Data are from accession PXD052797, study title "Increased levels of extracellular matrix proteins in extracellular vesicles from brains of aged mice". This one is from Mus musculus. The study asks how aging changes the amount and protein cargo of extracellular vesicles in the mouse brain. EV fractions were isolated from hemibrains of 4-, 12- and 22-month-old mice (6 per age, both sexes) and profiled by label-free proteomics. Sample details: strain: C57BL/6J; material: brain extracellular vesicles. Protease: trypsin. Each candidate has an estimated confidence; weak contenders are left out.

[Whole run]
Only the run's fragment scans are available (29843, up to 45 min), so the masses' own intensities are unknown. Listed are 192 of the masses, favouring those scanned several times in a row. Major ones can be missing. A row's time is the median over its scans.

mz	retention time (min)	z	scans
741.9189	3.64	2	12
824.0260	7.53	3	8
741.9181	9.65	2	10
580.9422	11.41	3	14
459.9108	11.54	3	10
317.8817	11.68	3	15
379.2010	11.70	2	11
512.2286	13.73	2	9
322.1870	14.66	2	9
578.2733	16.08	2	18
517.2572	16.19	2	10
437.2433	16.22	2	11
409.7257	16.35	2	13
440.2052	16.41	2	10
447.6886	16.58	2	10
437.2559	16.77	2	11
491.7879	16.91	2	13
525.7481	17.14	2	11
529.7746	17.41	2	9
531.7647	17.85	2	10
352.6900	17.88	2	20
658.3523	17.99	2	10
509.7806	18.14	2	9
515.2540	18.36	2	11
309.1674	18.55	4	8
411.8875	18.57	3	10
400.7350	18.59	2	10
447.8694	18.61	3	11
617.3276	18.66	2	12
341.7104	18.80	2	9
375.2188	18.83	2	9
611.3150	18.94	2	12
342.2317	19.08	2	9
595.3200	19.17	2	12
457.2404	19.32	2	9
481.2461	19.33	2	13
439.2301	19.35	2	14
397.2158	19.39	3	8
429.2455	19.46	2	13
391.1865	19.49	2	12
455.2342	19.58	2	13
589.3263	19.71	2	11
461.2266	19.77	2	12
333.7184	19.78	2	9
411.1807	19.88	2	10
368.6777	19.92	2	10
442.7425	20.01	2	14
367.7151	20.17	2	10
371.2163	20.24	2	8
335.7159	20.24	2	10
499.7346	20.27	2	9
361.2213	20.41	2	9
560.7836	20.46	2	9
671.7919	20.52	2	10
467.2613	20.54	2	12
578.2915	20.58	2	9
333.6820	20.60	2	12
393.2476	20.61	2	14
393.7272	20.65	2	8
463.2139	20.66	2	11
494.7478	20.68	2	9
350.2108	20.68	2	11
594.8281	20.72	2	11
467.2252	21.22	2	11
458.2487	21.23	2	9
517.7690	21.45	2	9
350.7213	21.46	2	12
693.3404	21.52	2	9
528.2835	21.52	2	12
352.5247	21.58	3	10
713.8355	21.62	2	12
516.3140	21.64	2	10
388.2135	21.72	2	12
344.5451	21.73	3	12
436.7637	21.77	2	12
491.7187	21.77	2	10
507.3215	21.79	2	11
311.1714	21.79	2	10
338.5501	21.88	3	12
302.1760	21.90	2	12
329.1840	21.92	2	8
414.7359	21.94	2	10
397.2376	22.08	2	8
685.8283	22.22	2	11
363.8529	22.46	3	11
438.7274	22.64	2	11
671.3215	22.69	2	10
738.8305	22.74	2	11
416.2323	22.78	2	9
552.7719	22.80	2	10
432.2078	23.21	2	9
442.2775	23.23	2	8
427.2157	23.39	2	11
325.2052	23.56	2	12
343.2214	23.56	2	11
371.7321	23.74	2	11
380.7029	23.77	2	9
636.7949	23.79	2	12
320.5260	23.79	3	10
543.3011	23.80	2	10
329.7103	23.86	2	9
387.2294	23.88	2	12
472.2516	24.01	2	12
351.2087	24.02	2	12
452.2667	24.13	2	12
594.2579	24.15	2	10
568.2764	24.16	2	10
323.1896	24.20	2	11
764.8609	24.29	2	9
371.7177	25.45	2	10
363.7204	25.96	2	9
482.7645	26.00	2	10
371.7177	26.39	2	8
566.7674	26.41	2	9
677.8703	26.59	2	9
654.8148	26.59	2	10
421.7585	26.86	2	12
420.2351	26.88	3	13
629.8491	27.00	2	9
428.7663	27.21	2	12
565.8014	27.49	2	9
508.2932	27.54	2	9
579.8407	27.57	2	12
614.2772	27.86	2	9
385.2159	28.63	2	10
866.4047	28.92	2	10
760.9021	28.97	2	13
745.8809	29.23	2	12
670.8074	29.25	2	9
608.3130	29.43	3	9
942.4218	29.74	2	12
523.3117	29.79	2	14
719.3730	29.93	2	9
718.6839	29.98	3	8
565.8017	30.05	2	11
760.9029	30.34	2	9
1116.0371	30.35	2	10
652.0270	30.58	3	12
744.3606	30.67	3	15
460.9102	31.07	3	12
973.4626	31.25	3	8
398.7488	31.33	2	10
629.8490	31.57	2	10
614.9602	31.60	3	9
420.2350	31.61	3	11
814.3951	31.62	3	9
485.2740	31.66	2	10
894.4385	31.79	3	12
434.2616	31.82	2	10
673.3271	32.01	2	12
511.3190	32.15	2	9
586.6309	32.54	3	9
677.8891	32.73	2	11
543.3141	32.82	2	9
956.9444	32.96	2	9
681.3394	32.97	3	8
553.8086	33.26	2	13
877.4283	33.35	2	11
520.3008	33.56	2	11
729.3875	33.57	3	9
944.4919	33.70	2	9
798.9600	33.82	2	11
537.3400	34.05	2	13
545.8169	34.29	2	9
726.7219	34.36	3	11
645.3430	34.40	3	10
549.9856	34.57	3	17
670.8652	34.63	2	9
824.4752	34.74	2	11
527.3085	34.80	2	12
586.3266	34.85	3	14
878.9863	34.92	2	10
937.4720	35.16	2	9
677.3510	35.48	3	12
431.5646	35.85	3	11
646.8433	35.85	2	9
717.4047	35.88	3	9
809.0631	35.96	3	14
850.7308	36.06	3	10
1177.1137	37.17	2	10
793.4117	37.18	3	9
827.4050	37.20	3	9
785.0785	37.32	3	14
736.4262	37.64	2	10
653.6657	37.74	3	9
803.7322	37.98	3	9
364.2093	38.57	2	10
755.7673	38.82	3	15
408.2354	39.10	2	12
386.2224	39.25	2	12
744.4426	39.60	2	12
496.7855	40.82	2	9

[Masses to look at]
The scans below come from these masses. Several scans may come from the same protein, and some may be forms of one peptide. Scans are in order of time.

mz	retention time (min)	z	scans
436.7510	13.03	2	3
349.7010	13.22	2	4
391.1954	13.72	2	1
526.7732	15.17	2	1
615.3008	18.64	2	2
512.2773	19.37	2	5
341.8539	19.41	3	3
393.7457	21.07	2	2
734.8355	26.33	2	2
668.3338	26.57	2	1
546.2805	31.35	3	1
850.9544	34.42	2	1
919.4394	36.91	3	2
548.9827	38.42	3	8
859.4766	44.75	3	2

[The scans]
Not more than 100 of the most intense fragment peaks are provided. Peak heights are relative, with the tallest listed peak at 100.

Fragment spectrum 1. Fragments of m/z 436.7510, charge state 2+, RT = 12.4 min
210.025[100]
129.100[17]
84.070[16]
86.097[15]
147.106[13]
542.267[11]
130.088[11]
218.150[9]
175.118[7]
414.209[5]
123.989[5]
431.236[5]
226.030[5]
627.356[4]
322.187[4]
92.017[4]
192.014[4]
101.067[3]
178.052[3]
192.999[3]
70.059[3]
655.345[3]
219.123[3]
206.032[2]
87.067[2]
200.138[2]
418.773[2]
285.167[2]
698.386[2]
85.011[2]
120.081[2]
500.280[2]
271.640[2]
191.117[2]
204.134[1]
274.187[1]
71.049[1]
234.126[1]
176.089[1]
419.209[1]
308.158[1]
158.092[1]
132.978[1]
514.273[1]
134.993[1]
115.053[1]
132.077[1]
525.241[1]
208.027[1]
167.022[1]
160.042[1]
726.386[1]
Peak identities: 86.097 imm. L/I, 542.267 b4, 130.088 y1-17, 218.150 y2, 414.209 b3, 627.356 a5, 655.345 b5, 200.138 y2-18, 285.167 b2, 698.386 y6-18, 271.640 b4^2+, 514.273 a4, 525.241 b4-17, 726.386 b6
Call: RQEQIAK
Conf.: 0.98
Protein: Small ribosomal subunit protein eS6 (Rps6, P62754)

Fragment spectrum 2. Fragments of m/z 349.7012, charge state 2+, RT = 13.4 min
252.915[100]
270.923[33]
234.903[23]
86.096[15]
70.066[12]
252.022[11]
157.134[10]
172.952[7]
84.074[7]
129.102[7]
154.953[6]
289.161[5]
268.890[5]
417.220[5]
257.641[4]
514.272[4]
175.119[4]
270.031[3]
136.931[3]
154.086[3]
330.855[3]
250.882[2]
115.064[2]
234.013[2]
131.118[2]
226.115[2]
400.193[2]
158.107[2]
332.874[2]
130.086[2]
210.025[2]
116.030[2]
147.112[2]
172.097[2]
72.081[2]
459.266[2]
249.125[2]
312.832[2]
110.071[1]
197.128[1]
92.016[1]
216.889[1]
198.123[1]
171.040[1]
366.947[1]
Peak identities: 86.096 imm. L/I, 70.066 imm. P, 157.134 a2, 289.161 y3, 417.220 y4, 257.641 y5^2+, 514.272 y5, 175.119 y1, 400.193 y4-17, 249.125 y5-17^2+
Call: AIPQGGR
Conf.: 0.95
Protein: A-type potassium channel modulatory protein DPP6 (Dpp6, Q9Z218)

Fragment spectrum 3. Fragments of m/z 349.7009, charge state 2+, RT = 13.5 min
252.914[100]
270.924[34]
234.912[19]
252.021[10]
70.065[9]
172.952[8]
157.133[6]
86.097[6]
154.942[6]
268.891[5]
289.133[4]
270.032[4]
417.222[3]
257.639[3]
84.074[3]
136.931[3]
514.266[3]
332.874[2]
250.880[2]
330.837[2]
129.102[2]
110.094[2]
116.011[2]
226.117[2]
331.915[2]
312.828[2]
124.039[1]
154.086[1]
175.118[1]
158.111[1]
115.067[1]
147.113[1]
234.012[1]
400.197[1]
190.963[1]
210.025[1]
Same precursor as scan 2 and at about the same time. Recurring here: that scan's y1, y4, y5 and y5^2+.
Peak identities: 70.065 imm. P, 157.133 a2, 86.097 imm. L/I, 417.222 y4, 257.639 y5^2+, 514.266 y5, 175.118 y1, 400.197 y4-17
Call: AIPQGGR
Conf.: 0.90
Protein: A-type potassium channel modulatory protein DPP6 (Dpp6, Q9Z218)

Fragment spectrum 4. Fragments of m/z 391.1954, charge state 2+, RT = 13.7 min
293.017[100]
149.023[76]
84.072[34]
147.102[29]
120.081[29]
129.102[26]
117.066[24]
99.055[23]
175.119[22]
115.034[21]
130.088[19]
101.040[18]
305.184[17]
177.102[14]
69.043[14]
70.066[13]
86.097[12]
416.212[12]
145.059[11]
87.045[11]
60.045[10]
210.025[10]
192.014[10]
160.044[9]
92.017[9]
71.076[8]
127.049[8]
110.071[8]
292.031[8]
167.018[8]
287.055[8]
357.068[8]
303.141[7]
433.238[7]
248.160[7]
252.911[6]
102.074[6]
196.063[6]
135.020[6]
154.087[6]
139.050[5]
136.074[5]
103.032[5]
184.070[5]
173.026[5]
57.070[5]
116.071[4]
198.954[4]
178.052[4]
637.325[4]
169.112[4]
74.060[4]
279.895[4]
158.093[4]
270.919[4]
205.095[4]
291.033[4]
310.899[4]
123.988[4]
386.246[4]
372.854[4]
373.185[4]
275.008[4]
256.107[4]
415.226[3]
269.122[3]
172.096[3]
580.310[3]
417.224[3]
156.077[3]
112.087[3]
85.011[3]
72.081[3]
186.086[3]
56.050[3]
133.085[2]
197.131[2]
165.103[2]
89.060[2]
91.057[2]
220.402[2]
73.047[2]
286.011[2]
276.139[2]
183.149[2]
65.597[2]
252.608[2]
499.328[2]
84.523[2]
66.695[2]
Peak identities: 120.081 imm. F, 129.102 y1-18, 117.066 a2, 130.088 y1-17, 305.184 y3, 416.212 y4-17, 145.059 b2, 60.045 imm. S, 127.049 b2-18, 433.238 y4, 248.160 y2, 184.070 b3-18, 637.325 y6, 74.060 imm. T, 415.226 y4-18, 580.310 y5
Call: GSGFQGTK
Conf.: 0.99
Protein: A-type potassium channel modulatory protein DPP6 (Dpp6, Q9Z218)

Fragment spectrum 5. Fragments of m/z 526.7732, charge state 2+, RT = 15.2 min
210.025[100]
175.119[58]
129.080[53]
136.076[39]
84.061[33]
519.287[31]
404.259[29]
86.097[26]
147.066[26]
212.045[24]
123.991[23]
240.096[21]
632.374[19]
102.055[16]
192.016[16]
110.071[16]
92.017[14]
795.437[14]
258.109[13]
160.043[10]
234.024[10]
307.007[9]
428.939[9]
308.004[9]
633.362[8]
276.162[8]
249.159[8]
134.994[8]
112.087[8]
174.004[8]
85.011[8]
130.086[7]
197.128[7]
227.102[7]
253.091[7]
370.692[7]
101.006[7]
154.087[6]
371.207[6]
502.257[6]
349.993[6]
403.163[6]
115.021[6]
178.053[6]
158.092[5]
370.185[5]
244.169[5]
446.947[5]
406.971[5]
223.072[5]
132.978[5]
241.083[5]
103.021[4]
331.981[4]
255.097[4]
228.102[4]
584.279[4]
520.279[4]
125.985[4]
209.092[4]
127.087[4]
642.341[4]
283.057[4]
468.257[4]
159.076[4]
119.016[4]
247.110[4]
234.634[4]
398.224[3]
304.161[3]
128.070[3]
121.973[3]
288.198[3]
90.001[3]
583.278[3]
Peak identities: 175.119 y1, 136.076 imm. Y, 519.287 y4, 404.259 y3, 86.097 imm. L/I, 240.096 b2-18, 632.374 y5, 102.055 a1, 795.437 y6, 258.109 b2, 276.162 y2, 112.087 imm. R-17, 502.257 y4-17, 403.163 b3-18, 158.092 y1-17, 241.083 b2-17, 520.279 internal YIDK, 398.224 y6^2+
Call: EQYIDKTR
Conf.: 0.99
Protein: A-type potassium channel modulatory protein DPP6 (Dpp6, Q9Z218)

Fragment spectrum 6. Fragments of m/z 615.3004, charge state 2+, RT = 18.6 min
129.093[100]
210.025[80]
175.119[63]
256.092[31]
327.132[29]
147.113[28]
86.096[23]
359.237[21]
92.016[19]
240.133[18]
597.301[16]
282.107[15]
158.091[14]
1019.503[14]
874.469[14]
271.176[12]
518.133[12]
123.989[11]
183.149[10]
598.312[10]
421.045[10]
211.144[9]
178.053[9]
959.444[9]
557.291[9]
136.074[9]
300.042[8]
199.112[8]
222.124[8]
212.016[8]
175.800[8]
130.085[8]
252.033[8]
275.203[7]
Peak identities: no ion series assigned
Call: no reliable match

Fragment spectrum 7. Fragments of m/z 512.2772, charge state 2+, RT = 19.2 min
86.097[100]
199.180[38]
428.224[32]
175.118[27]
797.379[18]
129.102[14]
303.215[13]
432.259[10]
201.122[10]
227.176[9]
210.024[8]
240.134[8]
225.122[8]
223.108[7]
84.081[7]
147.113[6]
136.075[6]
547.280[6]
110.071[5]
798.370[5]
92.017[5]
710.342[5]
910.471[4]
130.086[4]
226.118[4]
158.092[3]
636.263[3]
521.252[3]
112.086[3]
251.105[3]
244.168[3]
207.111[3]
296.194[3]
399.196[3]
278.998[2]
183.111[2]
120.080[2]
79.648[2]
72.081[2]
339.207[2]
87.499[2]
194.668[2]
Peak identities: 86.097 imm. L/I, 199.180 a2, 175.118 y1, 797.379 y6, 303.215 y2, 432.259 y3, 201.122 internal LS, 227.176 b2, 223.108 internal SY-28, 84.081 imm. K-17, 136.075 imm. Y, 547.280 y4, 710.342 y5, 910.471 y7, 158.092 y1-17, 112.086 imm. R-17, 251.105 internal SY, 296.194 b3-18, 399.196 y6^2+, 183.111 internal LS-18
Call: ILSYDEKR
Conf.: 0.99
Protein: A-type potassium channel modulatory protein DPP6 (Dpp6, Q9Z218)

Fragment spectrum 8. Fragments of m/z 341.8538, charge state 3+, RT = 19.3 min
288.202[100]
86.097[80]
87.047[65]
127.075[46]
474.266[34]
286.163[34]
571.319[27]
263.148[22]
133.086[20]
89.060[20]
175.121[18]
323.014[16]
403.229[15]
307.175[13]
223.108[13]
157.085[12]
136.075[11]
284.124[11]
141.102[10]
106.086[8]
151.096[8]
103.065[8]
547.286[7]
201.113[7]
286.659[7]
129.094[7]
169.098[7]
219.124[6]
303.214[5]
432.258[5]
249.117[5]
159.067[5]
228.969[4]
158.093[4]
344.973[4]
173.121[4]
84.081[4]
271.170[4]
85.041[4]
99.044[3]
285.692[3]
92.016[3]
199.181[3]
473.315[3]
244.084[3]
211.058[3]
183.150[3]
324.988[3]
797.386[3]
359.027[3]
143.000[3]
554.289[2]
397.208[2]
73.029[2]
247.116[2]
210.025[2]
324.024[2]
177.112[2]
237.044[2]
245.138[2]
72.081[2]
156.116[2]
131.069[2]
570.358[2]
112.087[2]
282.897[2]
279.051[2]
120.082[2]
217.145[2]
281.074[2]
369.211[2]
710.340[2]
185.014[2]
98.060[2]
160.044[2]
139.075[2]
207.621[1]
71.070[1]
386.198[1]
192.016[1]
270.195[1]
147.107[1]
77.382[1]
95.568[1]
Same neutral mass as scan 7, at another charge and at about the same time. Shared peaks include scan 7's y1, y2, y3, y4, y5 and y6.
Peak identities: 86.097 imm. L/I, 175.121 y1, 136.075 imm. Y, 547.286 y4, 303.214 y2, 432.258 y3, 158.093 y1-17, 84.081 imm. K-17, 199.181 a2, 797.386 y6, 112.087 imm. R-17, 710.340 y5
Call: ILSYDEKR
Conf.: 0.98
Protein: A-type potassium channel modulatory protein DPP6 (Dpp6, Q9Z218)

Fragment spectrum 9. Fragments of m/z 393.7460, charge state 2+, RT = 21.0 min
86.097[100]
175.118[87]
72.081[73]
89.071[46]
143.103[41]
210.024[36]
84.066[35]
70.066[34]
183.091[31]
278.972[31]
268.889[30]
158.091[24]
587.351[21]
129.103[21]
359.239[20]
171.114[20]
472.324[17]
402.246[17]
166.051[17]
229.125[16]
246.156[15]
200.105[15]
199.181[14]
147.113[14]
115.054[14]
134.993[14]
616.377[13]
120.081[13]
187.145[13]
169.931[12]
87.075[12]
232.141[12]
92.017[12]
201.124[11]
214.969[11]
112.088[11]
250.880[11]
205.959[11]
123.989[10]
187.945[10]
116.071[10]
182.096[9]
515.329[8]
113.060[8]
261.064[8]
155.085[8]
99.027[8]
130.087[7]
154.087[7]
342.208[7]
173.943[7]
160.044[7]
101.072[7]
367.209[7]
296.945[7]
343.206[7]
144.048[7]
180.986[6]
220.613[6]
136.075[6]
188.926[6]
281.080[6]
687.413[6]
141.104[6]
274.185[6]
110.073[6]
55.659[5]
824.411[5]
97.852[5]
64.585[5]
Peak identities: 86.097 imm. L/I, 175.118 y1, 72.081 imm. V, 158.091 y1-17, 359.239 y3, 171.114 b2, 246.156 y2, 616.377 y5, 112.088 imm. R-17, 687.413 y6
Call: VAKEIAR
Conf.: 0.65
Alternative assignments: KALDLAR [0.05]; anything else [0.30]
Protein: Protein CutA (Cuta, Q9CQ89), if the peptide is right

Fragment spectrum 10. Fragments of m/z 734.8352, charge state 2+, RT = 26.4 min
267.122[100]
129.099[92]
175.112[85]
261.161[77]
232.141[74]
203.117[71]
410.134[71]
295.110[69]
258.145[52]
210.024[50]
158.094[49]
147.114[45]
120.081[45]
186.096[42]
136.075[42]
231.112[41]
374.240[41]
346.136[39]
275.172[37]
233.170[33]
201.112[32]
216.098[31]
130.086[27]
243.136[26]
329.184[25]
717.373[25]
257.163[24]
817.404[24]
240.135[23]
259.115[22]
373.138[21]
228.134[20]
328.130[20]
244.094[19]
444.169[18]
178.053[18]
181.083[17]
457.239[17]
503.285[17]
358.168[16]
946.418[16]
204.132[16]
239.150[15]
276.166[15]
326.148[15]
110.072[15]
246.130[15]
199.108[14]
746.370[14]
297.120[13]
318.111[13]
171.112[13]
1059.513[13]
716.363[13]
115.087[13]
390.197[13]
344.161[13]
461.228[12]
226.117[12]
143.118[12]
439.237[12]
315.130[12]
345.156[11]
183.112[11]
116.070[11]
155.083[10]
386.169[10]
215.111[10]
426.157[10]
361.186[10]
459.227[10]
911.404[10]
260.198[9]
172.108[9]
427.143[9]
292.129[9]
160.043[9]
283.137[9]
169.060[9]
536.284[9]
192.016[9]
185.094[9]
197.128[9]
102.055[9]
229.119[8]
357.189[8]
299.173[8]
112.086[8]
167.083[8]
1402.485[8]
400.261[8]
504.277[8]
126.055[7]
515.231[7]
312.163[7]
Peak identities: 410.134 b3, 295.110 b2, 258.145 y2-17, 147.114 y1, 120.081 imm. F, 231.112 b2-64, 374.240 y3, 275.172 y2, 130.086 y1-17, 257.163 y2-18, 817.404 y7, 373.138 internal NEE, 444.169 internal EANE, 503.285 y4, 746.370 y6, 297.120 internal EAN-18, 1059.513 y9, 315.130 internal EAN, 459.227 b4-64, 102.055 imm. E
Call: M[Oxidation]FDLEANEEVQK
Conf.: 0.99
Protein: A-type potassium channel modulatory protein DPP6 (Dpp6, Q9Z218)

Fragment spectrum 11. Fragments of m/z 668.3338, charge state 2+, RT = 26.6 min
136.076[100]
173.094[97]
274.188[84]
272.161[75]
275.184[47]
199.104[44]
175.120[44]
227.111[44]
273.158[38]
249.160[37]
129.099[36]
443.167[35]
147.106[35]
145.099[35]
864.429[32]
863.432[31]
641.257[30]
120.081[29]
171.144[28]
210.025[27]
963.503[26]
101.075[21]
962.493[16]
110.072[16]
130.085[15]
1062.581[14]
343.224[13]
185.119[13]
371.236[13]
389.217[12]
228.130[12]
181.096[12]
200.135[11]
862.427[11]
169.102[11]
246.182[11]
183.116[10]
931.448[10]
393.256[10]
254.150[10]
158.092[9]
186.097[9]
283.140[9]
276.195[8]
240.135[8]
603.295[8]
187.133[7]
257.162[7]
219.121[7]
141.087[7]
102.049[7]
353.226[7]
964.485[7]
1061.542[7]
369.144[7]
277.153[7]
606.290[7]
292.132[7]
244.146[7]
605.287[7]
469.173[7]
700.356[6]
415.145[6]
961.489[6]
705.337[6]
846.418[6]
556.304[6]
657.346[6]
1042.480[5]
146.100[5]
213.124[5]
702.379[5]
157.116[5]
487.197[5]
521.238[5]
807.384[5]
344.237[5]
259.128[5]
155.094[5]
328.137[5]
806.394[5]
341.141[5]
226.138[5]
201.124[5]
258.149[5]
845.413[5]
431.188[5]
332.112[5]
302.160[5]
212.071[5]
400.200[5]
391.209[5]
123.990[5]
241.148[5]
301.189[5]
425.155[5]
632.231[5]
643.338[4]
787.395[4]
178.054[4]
Peak identities: 136.076 imm. Y, 249.160 a2, 120.081 imm. F, 130.085 y1-17, 246.182 y2, 931.448 y9, 393.256 y3, 277.153 b2, 700.356 y6, 556.304 y4, 1042.480 y10-17, 643.338 y5, 787.395 y7
Call: IYQGSSGSYFVK
Conf.: 0.99
Protein: Phosphatidylinositol 4-kinase type 2-alpha (Pi4k2a, Q2TBE6)

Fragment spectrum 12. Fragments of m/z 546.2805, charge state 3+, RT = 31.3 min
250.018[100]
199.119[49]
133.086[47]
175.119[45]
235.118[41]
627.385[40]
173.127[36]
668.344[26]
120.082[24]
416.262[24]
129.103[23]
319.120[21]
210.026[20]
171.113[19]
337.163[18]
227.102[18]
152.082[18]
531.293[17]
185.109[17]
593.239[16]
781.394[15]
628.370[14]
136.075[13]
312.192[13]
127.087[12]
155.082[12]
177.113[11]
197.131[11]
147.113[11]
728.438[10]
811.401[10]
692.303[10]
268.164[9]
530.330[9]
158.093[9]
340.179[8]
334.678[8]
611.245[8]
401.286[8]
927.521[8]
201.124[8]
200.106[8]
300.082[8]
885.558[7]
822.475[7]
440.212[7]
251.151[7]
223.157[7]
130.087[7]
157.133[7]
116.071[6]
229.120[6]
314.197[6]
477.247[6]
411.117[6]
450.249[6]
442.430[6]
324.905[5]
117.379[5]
Peak identities: 175.119 y1, 235.118 b2, 627.385 y5, 593.239 b6-18, 728.438 y6, 692.303 b7-18, 530.330 y4, 158.093 y1-17, 611.245 b6, 401.286 y3, 927.521 y8, 314.197 y5^2+
Call: HPSSDSVAQTPELLR
Conf.: 0.99
Protein: MAP kinase-activating death domain protein (Madd, Q80U28)

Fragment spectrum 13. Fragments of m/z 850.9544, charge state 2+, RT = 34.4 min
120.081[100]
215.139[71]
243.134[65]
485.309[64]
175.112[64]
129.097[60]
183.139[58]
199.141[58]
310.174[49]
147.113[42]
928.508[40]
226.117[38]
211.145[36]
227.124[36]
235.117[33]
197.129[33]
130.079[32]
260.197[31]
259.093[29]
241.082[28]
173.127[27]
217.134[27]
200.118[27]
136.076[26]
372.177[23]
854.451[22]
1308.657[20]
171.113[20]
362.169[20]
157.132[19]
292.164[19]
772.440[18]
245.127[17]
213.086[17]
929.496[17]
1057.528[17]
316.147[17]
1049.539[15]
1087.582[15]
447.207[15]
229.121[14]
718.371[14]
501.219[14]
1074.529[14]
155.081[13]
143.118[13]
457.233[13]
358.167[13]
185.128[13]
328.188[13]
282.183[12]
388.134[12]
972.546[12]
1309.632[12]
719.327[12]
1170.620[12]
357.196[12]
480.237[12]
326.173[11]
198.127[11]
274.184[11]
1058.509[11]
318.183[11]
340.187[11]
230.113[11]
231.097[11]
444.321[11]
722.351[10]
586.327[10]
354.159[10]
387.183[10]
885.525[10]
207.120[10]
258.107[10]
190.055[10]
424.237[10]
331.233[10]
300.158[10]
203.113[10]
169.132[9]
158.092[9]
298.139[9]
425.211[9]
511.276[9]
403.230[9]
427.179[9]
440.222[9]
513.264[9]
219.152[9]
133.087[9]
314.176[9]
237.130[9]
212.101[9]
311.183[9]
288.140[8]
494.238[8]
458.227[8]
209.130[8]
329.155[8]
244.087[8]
Peak identities: 215.139 a2, 243.134 b2, 147.113 y1, 260.197 y2, 372.177 b3, 501.219 b4, 444.321 y4, 331.233 y3
Call: LEEEIDSLAQELALK
Conf.: 0.90
Protein: Neural proliferation differentiation and control protein 1 (Npdc1, Q64322)

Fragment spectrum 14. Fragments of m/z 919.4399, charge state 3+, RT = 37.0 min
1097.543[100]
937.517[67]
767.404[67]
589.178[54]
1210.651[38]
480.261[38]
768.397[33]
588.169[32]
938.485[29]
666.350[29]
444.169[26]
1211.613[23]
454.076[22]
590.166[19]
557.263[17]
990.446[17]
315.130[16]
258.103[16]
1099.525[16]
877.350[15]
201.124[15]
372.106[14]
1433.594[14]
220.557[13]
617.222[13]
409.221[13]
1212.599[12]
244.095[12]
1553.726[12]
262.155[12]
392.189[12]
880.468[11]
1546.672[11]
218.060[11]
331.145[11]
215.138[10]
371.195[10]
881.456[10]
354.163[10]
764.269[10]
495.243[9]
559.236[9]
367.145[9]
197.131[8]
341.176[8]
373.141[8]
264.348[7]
Peak identities: 1097.543 y10, 937.517 y9, 767.404 y7, 480.261 y4, 666.350 y6, 444.169 b4, 557.263 b5, 315.130 b3, 1433.594 b12, 409.221 y3, 1212.599 y21-18^2+, 244.095 internal DQ, 262.155 y2, 392.189 y3-17, 1546.672 b13, 218.060 internal C[Carbamidomethyl]G, 331.145 internal IC[Carbamidomethyl]G, 215.138 internal IT, 371.195 internal QEL, 197.131 internal IT-18
Call: ADQELLM[Oxidation]YSHDNIIC[Carbamidomethyl]GITSVAFSR
Conf.: 0.99
Protein: Guanine nucleotide-binding protein G(I)/G(S)/G(T) subunit beta-2 (Gnb2, P62880)

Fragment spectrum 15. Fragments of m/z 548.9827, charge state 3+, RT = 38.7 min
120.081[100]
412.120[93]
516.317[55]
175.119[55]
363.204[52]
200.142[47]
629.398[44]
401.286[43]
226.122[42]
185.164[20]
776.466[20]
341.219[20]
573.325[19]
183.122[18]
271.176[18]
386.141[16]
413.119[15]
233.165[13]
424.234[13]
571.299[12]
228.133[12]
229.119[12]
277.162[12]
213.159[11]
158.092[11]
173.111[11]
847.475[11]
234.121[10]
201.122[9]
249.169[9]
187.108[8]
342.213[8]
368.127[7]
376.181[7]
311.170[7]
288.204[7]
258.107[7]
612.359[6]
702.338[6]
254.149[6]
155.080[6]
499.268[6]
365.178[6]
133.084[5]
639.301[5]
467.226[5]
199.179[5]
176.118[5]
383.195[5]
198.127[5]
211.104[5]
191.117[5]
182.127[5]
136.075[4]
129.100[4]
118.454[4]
Peak identities: 120.081 imm. F, 516.317 y4, 175.119 y1, 629.398 y5, 401.286 y3, 185.164 a2, 776.466 y6, 341.219 b3, 271.176 y2-17, 228.133 internal VQ, 229.119 internal LD, 213.159 b2, 158.092 y1-17, 201.122 internal VT, 288.204 y2, 258.107 internal AAD
Call: IVQVTAADAFLDLIR
Conf.: 0.99
Protein: Excitatory amino acid transporter 1 (Slc1a3, P56564)

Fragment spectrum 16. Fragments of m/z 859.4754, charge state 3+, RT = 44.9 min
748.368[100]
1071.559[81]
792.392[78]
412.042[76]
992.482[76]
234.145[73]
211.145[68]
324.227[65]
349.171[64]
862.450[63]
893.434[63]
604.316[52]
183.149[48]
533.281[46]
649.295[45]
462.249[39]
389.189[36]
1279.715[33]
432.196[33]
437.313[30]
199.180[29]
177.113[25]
Peak identities: 748.368 b6, 792.392 y8, 234.145 y2, 211.145 internal LP, 324.227 internal LPL, 349.171 y3, 893.434 y9, 183.149 internal LP-28, 649.295 b5, 462.249 y4, 389.189 b3, 437.313 internal LPLI
Call: M[Oxidation]LQM[Oxidation]LVLPLIISSLVTGMAALDSK
Conf.: 0.90
Protein: Excitatory amino acid transporter 1 (Slc1a3, P56564)

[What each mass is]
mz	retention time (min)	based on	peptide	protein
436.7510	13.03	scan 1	RQEQIAK	Rps6
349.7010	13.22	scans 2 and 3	AIPQGGR	Dpp6
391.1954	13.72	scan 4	GSGFQGTK	Dpp6
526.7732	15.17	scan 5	EQYIDKTR	Dpp6
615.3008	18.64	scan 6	unknown	-
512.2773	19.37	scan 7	ILSYDEKR	Dpp6
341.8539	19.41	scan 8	ILSYDEKR	Dpp6
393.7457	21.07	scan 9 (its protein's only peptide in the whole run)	VAKEIAR (uncertain)	Cuta, if the peptide is right (rests on one peptide)
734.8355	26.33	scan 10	M[Oxidation]FDLEANEEVQK	Dpp6
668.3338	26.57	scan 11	IYQGSSGSYFVK	Pi4k2a
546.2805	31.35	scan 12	HPSSDSVAQTPELLR	Madd
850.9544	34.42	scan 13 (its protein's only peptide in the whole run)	LEEEIDSLAQELALK	Npdc1 (rests on one peptide)
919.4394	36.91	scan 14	ADQELLM[Oxidation]YSHDNIIC[Carbamidomethyl]GITSVAFSR	Gnb2
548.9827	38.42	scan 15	IVQVTAADAFLDLIR	Slc1a3
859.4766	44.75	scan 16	M[Oxidation]LQM[Oxidation]LVLPLIISSLVTGMAALDSK	Slc1a3

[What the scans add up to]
- Scans 2, 3, 4, 5, 7, 8 and 10: 5 peptides of A-type potassium channel modulatory protein DPP6 (Dpp6, Q9Z218). These scans cover residues 390-396, 429-436, 512-523, 603-610 and 637-644 of its 804 residues.
- Scans 15 and 16: 2 peptides of Excitatory amino acid transporter 1 (Slc1a3, P56564). These scans cover residues 91-114 and 161-175 of its 543 residues.